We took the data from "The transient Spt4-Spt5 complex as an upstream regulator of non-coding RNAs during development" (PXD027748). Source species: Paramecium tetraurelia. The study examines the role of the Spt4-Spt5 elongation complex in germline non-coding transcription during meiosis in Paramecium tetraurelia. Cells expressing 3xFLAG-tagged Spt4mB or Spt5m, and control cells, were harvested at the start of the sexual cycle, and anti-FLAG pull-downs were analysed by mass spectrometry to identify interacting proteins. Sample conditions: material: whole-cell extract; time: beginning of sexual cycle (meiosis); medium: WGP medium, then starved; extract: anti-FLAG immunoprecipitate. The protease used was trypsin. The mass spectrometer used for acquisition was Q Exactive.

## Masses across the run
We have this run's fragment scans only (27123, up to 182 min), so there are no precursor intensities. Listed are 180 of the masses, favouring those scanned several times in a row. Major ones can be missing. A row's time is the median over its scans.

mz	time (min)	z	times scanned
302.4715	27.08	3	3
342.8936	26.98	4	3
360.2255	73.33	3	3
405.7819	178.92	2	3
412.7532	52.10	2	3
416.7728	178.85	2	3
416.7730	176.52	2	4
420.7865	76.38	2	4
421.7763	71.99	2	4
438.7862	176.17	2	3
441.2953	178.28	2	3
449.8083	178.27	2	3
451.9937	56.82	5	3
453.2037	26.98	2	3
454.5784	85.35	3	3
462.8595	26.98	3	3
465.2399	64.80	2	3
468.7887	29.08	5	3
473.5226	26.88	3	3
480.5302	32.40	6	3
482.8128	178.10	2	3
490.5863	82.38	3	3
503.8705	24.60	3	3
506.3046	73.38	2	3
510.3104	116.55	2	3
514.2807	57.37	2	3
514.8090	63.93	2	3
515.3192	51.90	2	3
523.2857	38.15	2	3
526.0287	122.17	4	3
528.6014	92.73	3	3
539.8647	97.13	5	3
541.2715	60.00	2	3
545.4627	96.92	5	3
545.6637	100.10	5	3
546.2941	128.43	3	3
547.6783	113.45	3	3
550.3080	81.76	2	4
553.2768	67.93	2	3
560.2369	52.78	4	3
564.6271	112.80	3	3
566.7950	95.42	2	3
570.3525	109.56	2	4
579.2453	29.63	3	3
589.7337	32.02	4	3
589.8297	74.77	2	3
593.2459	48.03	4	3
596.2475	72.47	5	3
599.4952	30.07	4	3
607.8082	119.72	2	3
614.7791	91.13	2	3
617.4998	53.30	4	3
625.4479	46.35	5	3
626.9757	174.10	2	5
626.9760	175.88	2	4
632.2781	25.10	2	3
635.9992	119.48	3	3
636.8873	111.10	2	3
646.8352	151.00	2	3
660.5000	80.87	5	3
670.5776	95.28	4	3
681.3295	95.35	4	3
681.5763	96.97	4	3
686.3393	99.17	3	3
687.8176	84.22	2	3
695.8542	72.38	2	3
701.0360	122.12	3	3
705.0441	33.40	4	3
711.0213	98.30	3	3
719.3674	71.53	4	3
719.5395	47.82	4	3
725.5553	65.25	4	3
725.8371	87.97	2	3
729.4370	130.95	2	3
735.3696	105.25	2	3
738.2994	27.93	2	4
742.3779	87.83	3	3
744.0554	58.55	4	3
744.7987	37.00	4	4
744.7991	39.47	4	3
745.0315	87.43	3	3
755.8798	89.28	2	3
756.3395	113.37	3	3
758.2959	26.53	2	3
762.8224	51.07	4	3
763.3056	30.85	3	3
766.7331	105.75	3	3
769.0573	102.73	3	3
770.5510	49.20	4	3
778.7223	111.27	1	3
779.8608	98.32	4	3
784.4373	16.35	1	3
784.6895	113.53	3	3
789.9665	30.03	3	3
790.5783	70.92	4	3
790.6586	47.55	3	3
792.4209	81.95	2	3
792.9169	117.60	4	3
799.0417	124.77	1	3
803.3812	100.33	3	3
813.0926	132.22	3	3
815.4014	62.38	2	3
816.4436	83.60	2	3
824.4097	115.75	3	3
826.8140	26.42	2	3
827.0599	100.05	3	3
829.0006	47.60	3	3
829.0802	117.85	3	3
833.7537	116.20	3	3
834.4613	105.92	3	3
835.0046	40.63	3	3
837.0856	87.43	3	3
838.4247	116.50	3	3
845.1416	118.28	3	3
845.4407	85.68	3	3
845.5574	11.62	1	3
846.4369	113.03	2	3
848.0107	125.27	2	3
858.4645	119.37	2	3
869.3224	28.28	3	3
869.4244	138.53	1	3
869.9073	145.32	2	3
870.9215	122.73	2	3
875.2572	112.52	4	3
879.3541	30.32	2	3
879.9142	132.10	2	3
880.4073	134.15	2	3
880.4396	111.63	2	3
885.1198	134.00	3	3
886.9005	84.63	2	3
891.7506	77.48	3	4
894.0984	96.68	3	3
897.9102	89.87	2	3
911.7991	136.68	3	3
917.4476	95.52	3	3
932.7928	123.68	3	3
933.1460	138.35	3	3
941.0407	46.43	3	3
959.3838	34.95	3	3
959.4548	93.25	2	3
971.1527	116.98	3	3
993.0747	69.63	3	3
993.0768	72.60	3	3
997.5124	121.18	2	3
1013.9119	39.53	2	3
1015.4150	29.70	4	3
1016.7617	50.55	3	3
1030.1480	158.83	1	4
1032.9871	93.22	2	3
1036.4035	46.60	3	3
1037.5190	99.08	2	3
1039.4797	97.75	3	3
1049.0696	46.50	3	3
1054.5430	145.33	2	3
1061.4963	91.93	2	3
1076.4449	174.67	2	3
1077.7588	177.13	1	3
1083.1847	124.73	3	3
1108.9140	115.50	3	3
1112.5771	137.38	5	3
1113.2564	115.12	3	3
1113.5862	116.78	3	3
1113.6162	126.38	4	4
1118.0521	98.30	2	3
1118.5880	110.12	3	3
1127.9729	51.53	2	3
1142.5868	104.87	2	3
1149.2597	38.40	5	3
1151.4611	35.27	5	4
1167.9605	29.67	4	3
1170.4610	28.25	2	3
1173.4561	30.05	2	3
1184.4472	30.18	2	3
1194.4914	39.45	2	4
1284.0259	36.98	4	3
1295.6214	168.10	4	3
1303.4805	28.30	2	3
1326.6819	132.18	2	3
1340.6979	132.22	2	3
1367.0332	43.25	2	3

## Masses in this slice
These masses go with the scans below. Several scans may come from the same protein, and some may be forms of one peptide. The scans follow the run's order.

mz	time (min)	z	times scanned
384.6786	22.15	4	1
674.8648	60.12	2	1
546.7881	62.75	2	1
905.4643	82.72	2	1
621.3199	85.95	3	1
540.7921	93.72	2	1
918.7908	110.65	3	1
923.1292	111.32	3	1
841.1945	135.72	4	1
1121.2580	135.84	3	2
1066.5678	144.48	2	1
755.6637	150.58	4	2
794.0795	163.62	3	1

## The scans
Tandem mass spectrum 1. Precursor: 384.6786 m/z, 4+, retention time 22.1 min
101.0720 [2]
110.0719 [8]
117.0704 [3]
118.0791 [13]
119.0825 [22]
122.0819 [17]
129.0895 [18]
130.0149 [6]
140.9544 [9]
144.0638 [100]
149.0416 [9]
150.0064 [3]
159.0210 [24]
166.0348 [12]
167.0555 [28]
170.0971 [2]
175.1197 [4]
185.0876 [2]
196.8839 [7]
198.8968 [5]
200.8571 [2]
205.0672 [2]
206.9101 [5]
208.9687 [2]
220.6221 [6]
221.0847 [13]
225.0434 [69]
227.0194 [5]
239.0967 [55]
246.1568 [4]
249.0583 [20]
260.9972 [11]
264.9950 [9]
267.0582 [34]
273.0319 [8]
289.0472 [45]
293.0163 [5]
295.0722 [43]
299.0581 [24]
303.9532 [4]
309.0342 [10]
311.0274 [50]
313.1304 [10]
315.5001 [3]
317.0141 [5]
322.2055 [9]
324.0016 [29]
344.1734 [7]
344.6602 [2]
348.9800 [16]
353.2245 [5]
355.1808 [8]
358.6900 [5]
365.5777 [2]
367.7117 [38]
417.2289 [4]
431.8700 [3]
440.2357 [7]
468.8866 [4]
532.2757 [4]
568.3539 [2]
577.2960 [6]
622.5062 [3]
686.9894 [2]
Ions assigned: 101.0720 = immonium Q | 110.0719 = immonium H | 175.1197 = y1+ | 220.6221 = y4++ | 246.1568 = y2+ | 417.2289 = y7++ | 431.8700 = y11+++ | 440.2357 = y4+ | 532.2757 = y9++ | 577.2960 = y5+
Candidate sequences:
* NQDDTEKQHGHAR | 90%
Source protein: TOG domain-containing protein (GSPATT00032141001, A0BTP2)

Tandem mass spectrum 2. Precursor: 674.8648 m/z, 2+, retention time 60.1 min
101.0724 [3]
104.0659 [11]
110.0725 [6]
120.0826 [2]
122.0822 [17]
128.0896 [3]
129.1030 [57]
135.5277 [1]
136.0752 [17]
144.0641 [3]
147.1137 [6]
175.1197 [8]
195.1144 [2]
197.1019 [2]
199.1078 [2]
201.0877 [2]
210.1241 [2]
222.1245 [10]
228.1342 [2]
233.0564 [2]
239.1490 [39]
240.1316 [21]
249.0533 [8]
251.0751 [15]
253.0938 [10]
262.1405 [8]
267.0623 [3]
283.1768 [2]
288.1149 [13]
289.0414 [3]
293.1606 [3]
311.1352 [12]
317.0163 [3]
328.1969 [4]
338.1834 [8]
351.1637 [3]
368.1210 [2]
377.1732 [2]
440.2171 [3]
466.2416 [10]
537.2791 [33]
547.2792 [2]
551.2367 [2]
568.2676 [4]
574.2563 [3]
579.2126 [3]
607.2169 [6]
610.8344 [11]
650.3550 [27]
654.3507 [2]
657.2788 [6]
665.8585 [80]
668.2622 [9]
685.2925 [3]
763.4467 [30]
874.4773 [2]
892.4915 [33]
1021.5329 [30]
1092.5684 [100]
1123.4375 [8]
Ions assigned: 101.0724 = a1+ | 136.0752 = immonium Y | 175.1197 = y1+ | 201.0877 = int(AE) | 239.1490 = b2-H2O+ | 240.1316 = b2-NH3+ | 328.1969 = b3+ | 338.1834 = y2+ | 440.2171 = b4-NH3+ | 466.2416 = y3+ | 537.2791 = y4+ | 568.2676 = b5-H2O+ | 610.8344 = y10++ | 665.8585 = p-H2O++ | 763.4467 = y6+ | 874.4773 = y7-H2O+ | 892.4915 = y7+ | 1021.5329 = y8+ | 1092.5684 = y9+
Candidate sequences:
* QKAEELLAQYR | 99%
Source protein: TOG domain-containing protein (GSPATT00032141001, A0BTP2)

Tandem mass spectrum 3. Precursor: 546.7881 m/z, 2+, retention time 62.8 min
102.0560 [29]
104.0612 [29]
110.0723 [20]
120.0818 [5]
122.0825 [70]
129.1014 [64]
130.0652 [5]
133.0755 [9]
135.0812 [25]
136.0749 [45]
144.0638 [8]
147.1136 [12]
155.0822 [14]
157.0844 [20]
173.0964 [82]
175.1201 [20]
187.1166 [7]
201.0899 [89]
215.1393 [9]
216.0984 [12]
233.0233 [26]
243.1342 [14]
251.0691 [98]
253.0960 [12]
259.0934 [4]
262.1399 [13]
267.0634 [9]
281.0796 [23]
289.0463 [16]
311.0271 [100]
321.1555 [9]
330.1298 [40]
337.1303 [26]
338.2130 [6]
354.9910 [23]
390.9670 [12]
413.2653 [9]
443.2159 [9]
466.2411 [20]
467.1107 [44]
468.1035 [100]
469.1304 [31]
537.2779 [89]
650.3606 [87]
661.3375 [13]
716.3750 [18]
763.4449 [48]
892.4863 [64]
Relative to scan 2, the neutral mass is about 256.15 Da lighter. The peaks in common include that scan's y1+, y3+, y4+, y6+ and y7+.
Ions assigned: 102.0560 = immonium E | 136.0749 = immonium Y | 175.1201 = y1+ | 201.0899 = b2+ | 321.1555 = y2-NH3+ | 330.1298 = b3+ | 443.2159 = b4+ | 466.2411 = y3+ | 537.2779 = y4+ | 650.3606 = y5+ | 763.4449 = y6+ | 892.4863 = y7+
Candidate sequences:
* AEELLAQYR | 99%
Source protein: TOG domain-containing protein (GSPATT00032141001, A0BTP2)

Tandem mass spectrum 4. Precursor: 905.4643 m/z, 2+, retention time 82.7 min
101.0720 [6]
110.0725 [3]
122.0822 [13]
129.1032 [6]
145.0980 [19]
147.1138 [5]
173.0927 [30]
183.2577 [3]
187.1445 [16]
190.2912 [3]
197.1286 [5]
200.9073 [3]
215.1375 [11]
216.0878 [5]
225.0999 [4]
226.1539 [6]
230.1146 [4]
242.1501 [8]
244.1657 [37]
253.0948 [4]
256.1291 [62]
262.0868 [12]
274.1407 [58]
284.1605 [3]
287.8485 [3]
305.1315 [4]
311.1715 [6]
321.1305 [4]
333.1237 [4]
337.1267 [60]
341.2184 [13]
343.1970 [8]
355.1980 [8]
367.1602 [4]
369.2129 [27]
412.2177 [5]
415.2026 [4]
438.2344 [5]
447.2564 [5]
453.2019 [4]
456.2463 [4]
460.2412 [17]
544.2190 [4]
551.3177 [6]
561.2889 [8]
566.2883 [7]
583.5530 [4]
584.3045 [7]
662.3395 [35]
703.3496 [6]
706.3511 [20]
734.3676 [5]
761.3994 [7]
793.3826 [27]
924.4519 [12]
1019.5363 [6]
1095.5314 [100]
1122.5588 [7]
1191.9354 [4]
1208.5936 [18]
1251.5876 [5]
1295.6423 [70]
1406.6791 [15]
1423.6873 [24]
Ions assigned: 101.0720 = immonium Q | 129.1032 = y1-H2O+ | 145.0980 = a2+ | 147.1138 = y1+ | 173.0927 = b2+ | 187.1445 = int(TI-CO) | 197.1286 = int(TI-H2O) | 215.1375 = int(TI) | 226.1539 = y2-H2O+ | 242.1501 = int(IQ) | 244.1657 = y2+ | 256.1291 = b3-H2O+ | 274.1407 = b3+ | 343.1970 = int(TIQ) | 355.1980 = y3-H2O+ | 369.2129 = b4-H2O+ | 460.2412 = y4+ | 561.2889 = y5+ | 584.3045 = b6-H2O+ | 662.3395 = y6+ | 703.3496 = y13-H2O++ | 761.3994 = y7+ | 924.4519 = y8+ | 1095.5314 = y10+ | 1208.5936 = y11+ | 1295.6423 = y12+ | 1406.6791 = y13-NH3+ | 1423.6873 = y13+
Candidate sequences:
* TATIQSIGNYVTTSEPK | 99%
Source protein: TOG domain-containing protein (GSPATT00032141001, A0BTP2)

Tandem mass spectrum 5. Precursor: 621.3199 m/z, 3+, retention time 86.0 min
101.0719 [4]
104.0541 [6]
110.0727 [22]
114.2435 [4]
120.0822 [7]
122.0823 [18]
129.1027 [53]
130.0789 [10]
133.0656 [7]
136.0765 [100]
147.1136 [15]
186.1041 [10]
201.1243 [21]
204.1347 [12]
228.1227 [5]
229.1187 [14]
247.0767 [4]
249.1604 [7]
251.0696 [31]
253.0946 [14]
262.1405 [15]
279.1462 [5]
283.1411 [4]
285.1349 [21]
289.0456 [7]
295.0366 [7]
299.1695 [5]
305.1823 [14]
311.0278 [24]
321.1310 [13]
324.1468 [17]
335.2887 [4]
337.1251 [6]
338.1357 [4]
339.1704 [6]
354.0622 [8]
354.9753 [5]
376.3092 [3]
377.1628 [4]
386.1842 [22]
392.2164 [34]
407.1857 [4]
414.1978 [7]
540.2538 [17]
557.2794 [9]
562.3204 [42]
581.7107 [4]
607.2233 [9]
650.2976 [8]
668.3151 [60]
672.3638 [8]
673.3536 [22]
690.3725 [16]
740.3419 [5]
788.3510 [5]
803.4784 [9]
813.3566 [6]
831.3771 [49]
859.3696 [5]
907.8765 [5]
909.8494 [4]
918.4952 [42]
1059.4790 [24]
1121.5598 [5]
Ions assigned: 101.0719 = immonium Q | 110.0727 = immonium H | 120.0822 = immonium F | 129.1027 = y1-H2O+ | 136.0765 = immonium Y | 147.1136 = y1+ | 201.1243 = int(IS) | 204.1347 = y2+ | 229.1187 = int(ID) | 283.1411 = int(PGQ) | 285.1349 = b2+ | 299.1695 = int(IQG) | 305.1823 = y3+ | 386.1842 = b3+ | 392.2164 = y4+ | 407.1857 = b7-H2O++ | 414.1978 = int(DIQG) | 540.2538 = b5+ | 562.3204 = y6+ | 650.2976 = b6-H2O+ | 668.3151 = b6+ | 672.3638 = y7-H2O+ | 673.3536 = y7-NH3+ | 690.3725 = y7+ | 813.3566 = b7-H2O+ | 831.3771 = b7+ | 918.4952 = y9+ | 1059.4790 = b9+
Candidate sequences:
* HFTPGQYIDIQGISTGK | 99%
Source protein: Large ribosomal subunit protein uL3m (GSPATT00016217001, A0DEC4)

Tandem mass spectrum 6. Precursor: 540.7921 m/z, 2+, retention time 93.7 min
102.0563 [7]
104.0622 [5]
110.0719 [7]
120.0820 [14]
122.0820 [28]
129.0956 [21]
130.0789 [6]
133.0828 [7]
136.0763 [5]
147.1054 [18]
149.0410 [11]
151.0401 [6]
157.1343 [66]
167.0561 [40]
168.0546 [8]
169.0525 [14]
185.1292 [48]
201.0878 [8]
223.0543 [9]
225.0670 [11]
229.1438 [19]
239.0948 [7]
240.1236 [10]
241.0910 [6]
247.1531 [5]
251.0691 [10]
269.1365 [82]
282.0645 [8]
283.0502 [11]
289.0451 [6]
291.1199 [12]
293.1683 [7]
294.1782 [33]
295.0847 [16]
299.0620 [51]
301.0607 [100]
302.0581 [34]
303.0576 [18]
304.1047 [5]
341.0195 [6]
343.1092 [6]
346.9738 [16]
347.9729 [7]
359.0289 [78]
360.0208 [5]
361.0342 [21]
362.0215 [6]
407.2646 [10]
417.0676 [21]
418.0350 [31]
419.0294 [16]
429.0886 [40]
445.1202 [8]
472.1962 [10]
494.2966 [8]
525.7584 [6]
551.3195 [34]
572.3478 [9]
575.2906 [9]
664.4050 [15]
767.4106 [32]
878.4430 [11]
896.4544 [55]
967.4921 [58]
Ions assigned: 102.0563 = immonium E | 120.0820 = immonium F | 157.1343 = a2+ | 185.1292 = b2+ | 294.1782 = y2+ | 407.2646 = y3+ | 494.2966 = y4+ | 551.3195 = y5+ | 664.4050 = y6+ | 767.4106 = y7+ | 878.4430 = y8-H2O+ | 896.4544 = y8+ | 967.4921 = y9+
Candidate sequences:
* IAECIGSIFK | 99%
Source protein: TOG domain-containing protein (GSPATT00032141001, A0BTP2)

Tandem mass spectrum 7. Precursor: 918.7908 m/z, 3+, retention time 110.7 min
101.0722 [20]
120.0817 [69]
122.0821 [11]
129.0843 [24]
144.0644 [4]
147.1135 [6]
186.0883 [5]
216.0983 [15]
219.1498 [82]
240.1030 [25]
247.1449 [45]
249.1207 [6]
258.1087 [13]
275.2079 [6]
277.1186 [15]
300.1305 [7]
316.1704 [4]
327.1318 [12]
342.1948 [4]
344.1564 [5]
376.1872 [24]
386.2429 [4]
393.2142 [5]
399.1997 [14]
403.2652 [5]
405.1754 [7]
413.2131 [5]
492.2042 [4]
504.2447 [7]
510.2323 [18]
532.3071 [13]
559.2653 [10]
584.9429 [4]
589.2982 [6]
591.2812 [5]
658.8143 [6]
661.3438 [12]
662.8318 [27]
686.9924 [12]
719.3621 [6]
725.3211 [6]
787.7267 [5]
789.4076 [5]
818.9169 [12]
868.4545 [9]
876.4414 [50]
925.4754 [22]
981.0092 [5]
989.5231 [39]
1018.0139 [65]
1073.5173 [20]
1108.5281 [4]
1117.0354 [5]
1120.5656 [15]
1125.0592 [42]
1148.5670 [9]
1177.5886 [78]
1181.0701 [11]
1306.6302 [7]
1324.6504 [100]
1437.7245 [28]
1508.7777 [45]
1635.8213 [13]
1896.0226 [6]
Ions assigned: 101.0722 = immonium Q | 120.0817 = immonium F | 147.1135 = y1+ | 186.0883 = int(QG) | 216.0983 = int(QS) | 219.1498 = a2+ | 247.1449 = b2+ | 249.1207 = int(FE-CO) | 258.1087 = int(EQ) | 275.2079 = y2+ | 277.1186 = int(FE) | 300.1305 = int(GQN) | 344.1564 = int(QSQ) | 376.1872 = b3+ | 386.2429 = y3-NH3+ | 399.1997 = int(GQNV) | 403.2652 = y3+ | 405.1754 = int(FEQ) | 413.2131 = int(NVQA) | 492.2042 = int(FEQS) | 504.2447 = b4+ | 532.3071 = y4+ | 589.2982 = y10++ | 591.2812 = b5+ | 661.3438 = y5+ | 662.8318 = y11++ | 789.4076 = y6+ | 818.9169 = y14++ | 868.4545 = y15++ | 876.4414 = y7+ | 925.4754 = y16++ | 989.5231 = y8+ | 1018.0139 = y18++ | 1073.5173 = y19-NH3++ | 1117.0354 = y20-NH3++ | 1120.5656 = y9+ | 1177.5886 = y10+ | 1181.0701 = y21-NH3++ | 1306.6302 = y11-H2O+ | 1324.6504 = y11+ | 1437.7245 = y12+ | 1508.7777 = y13+
Candidate sequences:
* VFEQSQGQNVQAIFGMLSQEEQKK with an M+1 precursor | 99%
Source protein: TOG domain-containing protein (GSPATT00032141001, A0BTP2)

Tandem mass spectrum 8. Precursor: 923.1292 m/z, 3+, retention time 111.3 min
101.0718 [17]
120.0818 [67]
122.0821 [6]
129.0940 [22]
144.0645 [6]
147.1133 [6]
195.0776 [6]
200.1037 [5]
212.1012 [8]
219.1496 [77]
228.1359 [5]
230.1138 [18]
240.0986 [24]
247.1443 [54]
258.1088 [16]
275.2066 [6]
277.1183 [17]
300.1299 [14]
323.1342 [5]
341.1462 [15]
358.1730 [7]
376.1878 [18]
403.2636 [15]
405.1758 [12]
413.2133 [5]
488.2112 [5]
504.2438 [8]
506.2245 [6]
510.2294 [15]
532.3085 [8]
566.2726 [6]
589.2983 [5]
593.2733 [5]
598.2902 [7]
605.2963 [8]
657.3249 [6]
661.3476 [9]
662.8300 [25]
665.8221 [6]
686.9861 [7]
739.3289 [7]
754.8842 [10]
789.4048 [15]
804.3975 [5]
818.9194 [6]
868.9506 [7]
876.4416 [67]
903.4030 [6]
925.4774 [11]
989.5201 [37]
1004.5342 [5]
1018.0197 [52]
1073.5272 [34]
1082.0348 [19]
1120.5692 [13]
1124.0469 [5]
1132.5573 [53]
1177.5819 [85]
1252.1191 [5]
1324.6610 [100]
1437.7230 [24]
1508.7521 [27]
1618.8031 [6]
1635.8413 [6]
Ions assigned: 101.0718 = immonium Q | 120.0818 = immonium F | 147.1133 = y1+ | 200.1037 = int(QA) | 212.1012 = int(QT-H2O) | 219.1496 = a2+ | 228.1359 = int(VQ) | 230.1138 = int(QT) | 240.0986 = int(EQ-H2O) | 247.1443 = b2+ | 258.1088 = int(EQ) | 275.2066 = y2+ | 277.1183 = int(FE) | 300.1299 = int(GQN) | 358.1730 = b3-H2O+ | 376.1878 = b3+ | 403.2636 = y3+ | 405.1758 = int(FEQ) | 413.2133 = int(NVQA) | 504.2438 = b4+ | 506.2245 = int(FEQT) | 532.3085 = y4+ | 589.2983 = y10++ | 605.2963 = b5+ | 661.3476 = y5+ | 662.8300 = y11++ | 754.8842 = y13++ | 789.4048 = y6+ | 818.9194 = y14++ | 876.4416 = y7+ | 925.4774 = y16++ | 989.5201 = y8+ | 1018.0197 = y18++ | 1073.5272 = y19-NH3++ | 1082.0348 = y19++ | 1120.5692 = y9+ | 1124.0469 = y20-NH3++ | 1132.5573 = y20++ | 1177.5819 = y10+ | 1252.1191 = y22-H2O++ | 1324.6610 = y11+ | 1437.7230 = y12+ | 1508.7521 = y13+ | 1618.8031 = y14-H2O+
Candidate sequences:
* VFEQTQGQNVQAIFGMLSQEEQKK | 99%
Source protein: a variant or close relative of TOG domain-containing protein (GSPATT00032141001, A0BTP2)

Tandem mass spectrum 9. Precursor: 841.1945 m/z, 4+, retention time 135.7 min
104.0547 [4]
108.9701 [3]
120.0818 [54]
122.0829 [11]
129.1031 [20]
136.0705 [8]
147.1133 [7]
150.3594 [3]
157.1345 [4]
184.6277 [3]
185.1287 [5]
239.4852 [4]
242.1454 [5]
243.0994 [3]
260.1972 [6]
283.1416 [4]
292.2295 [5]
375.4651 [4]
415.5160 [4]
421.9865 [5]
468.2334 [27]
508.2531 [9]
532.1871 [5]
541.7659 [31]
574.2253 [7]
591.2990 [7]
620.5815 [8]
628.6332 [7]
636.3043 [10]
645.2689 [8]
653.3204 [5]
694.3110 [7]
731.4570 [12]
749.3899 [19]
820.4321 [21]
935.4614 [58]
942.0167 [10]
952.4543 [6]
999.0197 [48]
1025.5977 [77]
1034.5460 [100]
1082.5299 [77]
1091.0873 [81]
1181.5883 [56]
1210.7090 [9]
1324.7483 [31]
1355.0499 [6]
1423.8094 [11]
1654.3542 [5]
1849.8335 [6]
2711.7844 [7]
Ions assigned: 120.0818 = immonium F | 129.1031 = y1-H2O+ | 147.1133 = y1+ | 157.1345 = int(LA-CO) | 185.1287 = int(LA) | 242.1454 = b2+ | 260.1972 = y2+ | 468.2334 = b8++ | 508.2531 = b4+ | 541.7659 = b9++ | 591.2990 = b10++ | 636.3043 = b5+ | 653.3204 = int(PENALQ) | 749.3899 = b6+ | 820.4321 = b7+ | 935.4614 = b8+ | 999.0197 = y18++ | 1025.5977 = y9+ | 1034.5460 = y19++ | 1082.5299 = b9+ | 1091.0873 = y20++ | 1181.5883 = b10+ | 1210.7090 = y11+ | 1324.7483 = y12+ | 1423.8094 = y13+
Candidate sequences:
* LQHEQLADFVIADCNQLVNGKPENALQILK | 99%
Source protein: a variant or close relative of TOG domain-containing protein (GSPATT00032141001, A0BTP2)

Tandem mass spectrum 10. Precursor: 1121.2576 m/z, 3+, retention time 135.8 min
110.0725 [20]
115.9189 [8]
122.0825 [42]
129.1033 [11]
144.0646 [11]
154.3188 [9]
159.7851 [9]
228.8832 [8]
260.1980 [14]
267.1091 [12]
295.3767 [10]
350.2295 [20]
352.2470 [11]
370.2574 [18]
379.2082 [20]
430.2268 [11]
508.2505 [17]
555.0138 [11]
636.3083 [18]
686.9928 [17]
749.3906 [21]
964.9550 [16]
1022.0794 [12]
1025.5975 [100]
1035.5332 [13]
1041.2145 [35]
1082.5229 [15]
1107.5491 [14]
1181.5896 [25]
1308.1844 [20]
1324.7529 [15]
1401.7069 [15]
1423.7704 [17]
Same neutral mass as scan 9, at another charge and at about the same time. The peaks in common include that scan's b4+, b5+, b6+, b9+, b10+, y2+, y9+ and y12+.
Ions assigned: 110.0725 = immonium H | 129.1033 = y1-H2O+ | 260.1980 = y2+ | 267.1091 = int(HE) | 379.2082 = b3+ | 508.2505 = b4+ | 636.3083 = b5+ | 749.3906 = b6+ | 1025.5975 = y9+ | 1082.5229 = b9+ | 1181.5896 = b10+ | 1324.7529 = y12+
Candidate sequences:
* LQHEQLADFVIADCNQLVNGKPENALQILK | 90%
Source protein: a variant or close relative of TOG domain-containing protein (GSPATT00032141001, A0BTP2)

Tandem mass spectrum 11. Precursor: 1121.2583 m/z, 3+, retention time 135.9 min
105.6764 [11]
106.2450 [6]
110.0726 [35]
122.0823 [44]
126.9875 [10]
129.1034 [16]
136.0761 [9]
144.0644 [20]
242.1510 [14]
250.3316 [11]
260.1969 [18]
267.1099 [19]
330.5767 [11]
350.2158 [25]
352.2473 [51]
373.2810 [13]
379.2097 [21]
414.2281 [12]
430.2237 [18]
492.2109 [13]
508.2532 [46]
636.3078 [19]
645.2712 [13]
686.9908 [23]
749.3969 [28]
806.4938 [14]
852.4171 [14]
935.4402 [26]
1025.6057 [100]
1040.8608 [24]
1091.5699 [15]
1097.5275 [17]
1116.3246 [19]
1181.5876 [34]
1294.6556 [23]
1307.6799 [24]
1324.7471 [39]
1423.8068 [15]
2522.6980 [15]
Same precursor as scan 10 and at about the same time. Recurring here: that scan's b3+, b4+, b5+, b6+, b10+, y2+, y9+ and y12+.
Ions assigned: 110.0726 = immonium H | 129.1034 = y1-H2O+ | 242.1510 = b2+ | 260.1969 = y2+ | 267.1099 = int(HE) | 373.2810 = y3+ | 379.2097 = b3+ | 508.2532 = b4+ | 636.3078 = b5+ | 749.3969 = b6+ | 935.4402 = b8+ | 1025.6057 = y9+ | 1181.5876 = b10+ | 1294.6556 = b11+ | 1324.7471 = y12+ | 1423.8068 = y13+
Candidate sequences:
* LQHEQLADFVIADCNQLVNGKPENALQILK | 90%
Source protein: a variant or close relative of TOG domain-containing protein (GSPATT00032141001, A0BTP2)

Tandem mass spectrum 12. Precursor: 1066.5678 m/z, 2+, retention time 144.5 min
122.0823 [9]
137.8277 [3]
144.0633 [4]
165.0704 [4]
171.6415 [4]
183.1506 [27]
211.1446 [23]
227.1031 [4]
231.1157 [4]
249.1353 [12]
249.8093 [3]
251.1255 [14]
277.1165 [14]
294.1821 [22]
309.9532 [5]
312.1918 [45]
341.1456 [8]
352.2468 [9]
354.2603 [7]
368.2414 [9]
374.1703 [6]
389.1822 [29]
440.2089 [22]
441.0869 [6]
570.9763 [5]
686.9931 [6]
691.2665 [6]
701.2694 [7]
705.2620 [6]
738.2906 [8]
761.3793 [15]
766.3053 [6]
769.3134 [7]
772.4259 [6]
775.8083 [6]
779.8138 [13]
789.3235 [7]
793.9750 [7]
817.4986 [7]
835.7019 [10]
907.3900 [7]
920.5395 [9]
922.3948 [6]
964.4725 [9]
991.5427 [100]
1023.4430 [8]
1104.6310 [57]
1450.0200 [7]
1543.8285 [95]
Ions assigned: 277.1165 = b2+ | 294.1821 = int(PIT-H2O) | 312.1918 = int(PIT) | 341.1456 = int(PEN) | 374.1703 = b3+ | 772.4259 = y14++ | 991.5427 = y9+ | 1104.6310 = y10+ | 1543.8285 = y14+
Candidate sequences:
* EFPITPENVLPVGFMLTAR with an M+1 precursor | 75%
Source protein: Large ribosomal subunit protein uL3m (GSPATT00016217001, A0DEC4), if the peptide is right

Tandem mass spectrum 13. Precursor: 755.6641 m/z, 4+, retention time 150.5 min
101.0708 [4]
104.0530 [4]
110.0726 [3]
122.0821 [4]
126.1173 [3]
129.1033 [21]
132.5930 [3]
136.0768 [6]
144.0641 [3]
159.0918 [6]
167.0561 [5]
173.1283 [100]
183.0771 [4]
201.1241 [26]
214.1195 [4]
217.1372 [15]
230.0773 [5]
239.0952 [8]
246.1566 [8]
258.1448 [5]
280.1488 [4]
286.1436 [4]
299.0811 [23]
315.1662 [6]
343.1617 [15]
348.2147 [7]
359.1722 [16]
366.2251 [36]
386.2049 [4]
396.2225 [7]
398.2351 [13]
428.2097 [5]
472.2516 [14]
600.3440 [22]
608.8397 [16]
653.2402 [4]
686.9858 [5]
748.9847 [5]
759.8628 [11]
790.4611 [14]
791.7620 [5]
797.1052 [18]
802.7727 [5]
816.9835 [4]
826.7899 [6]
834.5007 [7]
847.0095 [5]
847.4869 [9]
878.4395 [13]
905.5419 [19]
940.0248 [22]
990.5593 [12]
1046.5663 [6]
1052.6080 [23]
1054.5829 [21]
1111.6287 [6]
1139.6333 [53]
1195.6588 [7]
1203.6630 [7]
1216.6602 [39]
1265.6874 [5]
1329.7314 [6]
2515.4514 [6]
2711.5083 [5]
Ions assigned: 101.0708 = immonium Q | 110.0726 = immonium H | 136.0768 = immonium Y | 159.0918 = immonium W | 173.1283 = a2+ | 201.1241 = b2+ | 230.0773 = int(GGD) | 246.1566 = y2+ | 258.1448 = b3+ | 315.1662 = b4+ | 343.1617 = int(LGGD) | 472.2516 = y4+ | 600.3440 = y5+ | 608.8397 = y10++ | 790.4611 = y13++ | 802.7727 = y20+++ | 847.0095 = y14++ | 878.4395 = y7+ | 940.0248 = y15++ | 990.5593 = y16++ | 1054.5829 = y17++ | 1139.6333 = y19++ | 1203.6630 = y20++ | 1216.6602 = y10+ | 1265.6874 = b23-H2O++ | 1329.7314 = y11+
Candidate sequences:
* SLGGDLAQGLQTWLHLLPLKYDKPEAR | 99%
Source protein: TOG domain-containing protein (GSPATT00032141001, A0BTP2)

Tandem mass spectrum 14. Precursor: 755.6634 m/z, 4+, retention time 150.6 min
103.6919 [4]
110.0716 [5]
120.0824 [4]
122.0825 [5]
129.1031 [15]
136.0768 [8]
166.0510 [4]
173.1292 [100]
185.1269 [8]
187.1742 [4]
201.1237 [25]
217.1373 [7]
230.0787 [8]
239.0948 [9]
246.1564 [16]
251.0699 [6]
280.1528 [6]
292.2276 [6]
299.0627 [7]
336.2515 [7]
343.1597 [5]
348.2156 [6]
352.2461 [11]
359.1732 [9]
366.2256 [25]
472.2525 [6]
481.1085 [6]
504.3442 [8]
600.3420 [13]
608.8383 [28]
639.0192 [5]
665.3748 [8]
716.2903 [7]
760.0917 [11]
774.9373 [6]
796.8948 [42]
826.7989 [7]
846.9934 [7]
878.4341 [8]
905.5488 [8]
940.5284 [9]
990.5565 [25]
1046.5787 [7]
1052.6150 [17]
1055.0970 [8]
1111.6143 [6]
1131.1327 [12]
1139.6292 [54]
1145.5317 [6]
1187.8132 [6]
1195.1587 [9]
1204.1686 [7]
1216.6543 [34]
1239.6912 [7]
Same precursor as scan 13 and at about the same time. Shared peaks include scan 13's y4+, y5+, y7+, y10+, y10++, y14++, y16++ and y19++.
Ions assigned: 110.0716 = immonium H | 136.0768 = immonium Y | 173.1292 = a2+ | 185.1269 = int(LA) | 201.1237 = b2+ | 230.0787 = int(GGD) | 246.1564 = y2+ | 343.1597 = int(LGGD) | 472.2525 = y4+ | 600.3420 = y5+ | 608.8383 = y10++ | 665.3748 = y11++ | 760.0917 = y19+++ | 846.9934 = y14++ | 878.4341 = y7+ | 990.5565 = y16++ | 1131.1327 = y19-NH3++ | 1139.6292 = y19++ | 1195.1587 = y20-NH3++ | 1216.6543 = y10+
Candidate sequences:
* SLGGDLAQGLQTWLHLLPLKYDKPEAR | 90%
Source protein: TOG domain-containing protein (GSPATT00032141001, A0BTP2)

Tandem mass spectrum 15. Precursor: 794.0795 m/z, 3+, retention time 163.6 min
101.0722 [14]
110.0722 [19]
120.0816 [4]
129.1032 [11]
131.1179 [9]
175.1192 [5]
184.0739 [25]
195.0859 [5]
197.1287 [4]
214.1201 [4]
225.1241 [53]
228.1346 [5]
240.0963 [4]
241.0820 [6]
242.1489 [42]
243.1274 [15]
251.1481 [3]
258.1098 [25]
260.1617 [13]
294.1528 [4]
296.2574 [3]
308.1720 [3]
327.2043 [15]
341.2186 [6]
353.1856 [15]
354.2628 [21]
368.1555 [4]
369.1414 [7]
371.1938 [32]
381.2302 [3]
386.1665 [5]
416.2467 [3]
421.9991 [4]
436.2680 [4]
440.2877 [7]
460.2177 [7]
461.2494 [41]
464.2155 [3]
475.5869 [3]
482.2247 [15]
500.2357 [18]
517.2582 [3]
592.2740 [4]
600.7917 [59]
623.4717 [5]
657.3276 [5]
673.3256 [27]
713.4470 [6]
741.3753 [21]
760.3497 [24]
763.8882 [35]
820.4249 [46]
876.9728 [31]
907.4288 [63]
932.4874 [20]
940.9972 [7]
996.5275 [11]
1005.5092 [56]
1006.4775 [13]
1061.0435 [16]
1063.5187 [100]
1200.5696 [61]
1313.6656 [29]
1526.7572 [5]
Ions assigned: 101.0722 = immonium Q | 110.0722 = immonium H | 120.0816 = immonium F | 175.1192 = y1+ | 195.0859 = int(HG) | 214.1201 = int(NV) | 225.1241 = b2-H2O+ | 228.1346 = int(LN) | 240.0963 = int(QE-H2O) | 242.1489 = int(LQ) | 251.1481 = int(IH) | 258.1098 = int(QE) | 308.1720 = int(IHG) | 327.2043 = int(LNV) | 341.2186 = int(LLN) | 353.1856 = b3-H2O+ | 368.1555 = int(QEQ-H2O) | 371.1938 = b3+ | 386.1665 = int(QEQ) | 440.2877 = int(LLNV) | 461.2494 = y4+ | 482.2247 = b4-H2O+ | 500.2357 = b4+ | 592.2740 = y11-NH3++ | 600.7917 = y11++ | 657.3276 = y12++ | 673.3256 = y6+ | 741.3753 = b6+ | 760.3497 = y7+ | 763.8882 = y14++ | 820.4249 = y15++ | 876.9728 = y16++ | 907.4288 = y8+ | 932.4874 = y17-NH3++ | 940.9972 = y17++ | 996.5275 = y18-H2O++ | 1005.5092 = y18++ | 1006.4775 = y9+ | 1061.0435 = y19-NH3++ | 1063.5187 = y10+ | 1200.5696 = y11+ | 1313.6656 = y12+ | 1526.7572 = y14+
Candidate sequences:
* (+42.01)-SLQEQLLNVIHGVFSPDNATR | 98%
Source protein: TOG domain-containing protein (GSPATT00032141001, A0BTP2)

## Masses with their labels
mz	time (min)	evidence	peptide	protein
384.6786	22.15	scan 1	NQDDTEKQHGHAR	TOG domain-containing protein (A0BTP2)
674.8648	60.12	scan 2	QKAEELLAQYR	TOG domain-containing protein (A0BTP2)
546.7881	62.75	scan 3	AEELLAQYR	TOG domain-containing protein (A0BTP2)
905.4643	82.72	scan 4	TATIQSIGNYVTTSEPK	TOG domain-containing protein (A0BTP2)
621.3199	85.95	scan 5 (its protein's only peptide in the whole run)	HFTPGQYIDIQGISTGK	Large ribosomal subunit protein uL3m (A0DEC4) (rests on one peptide)
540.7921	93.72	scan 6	IAECIGSIFK	TOG domain-containing protein (A0BTP2)
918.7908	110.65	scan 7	VFEQSQGQNVQAIFGMLSQEEQKK with an M+1 precursor	TOG domain-containing protein (A0BTP2)
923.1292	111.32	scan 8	VFEQTQGQNVQAIFGMLSQEEQKK	a variant or close relative of TOG domain-containing protein (A0BTP2)
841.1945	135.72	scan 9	LQHEQLADFVIADCNQLVNGKPENALQILK	a variant or close relative of TOG domain-containing protein (A0BTP2)
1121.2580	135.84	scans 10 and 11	LQHEQLADFVIADCNQLVNGKPENALQILK	a variant or close relative of TOG domain-containing protein (A0BTP2)
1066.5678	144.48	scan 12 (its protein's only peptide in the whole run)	EFPITPENVLPVGFMLTAR with an M+1 precursor (uncertain)	Large ribosomal subunit protein uL3m (A0DEC4), if the peptide is right (rests on one peptide)
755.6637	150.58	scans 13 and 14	SLGGDLAQGLQTWLHLLPLKYDKPEAR	TOG domain-containing protein (A0BTP2)
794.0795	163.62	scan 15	(+42.01)-SLQEQLLNVIHGVFSPDNATR	TOG domain-containing protein (A0BTP2)

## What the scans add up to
- Scans 1, 2, 3, 4, 6, 7, 8, 9, 10, 11, 13, 14 and 15: 10 peptides of TOG domain-containing protein (GSPATT00032141001, A0BTP2) or of its close relatives.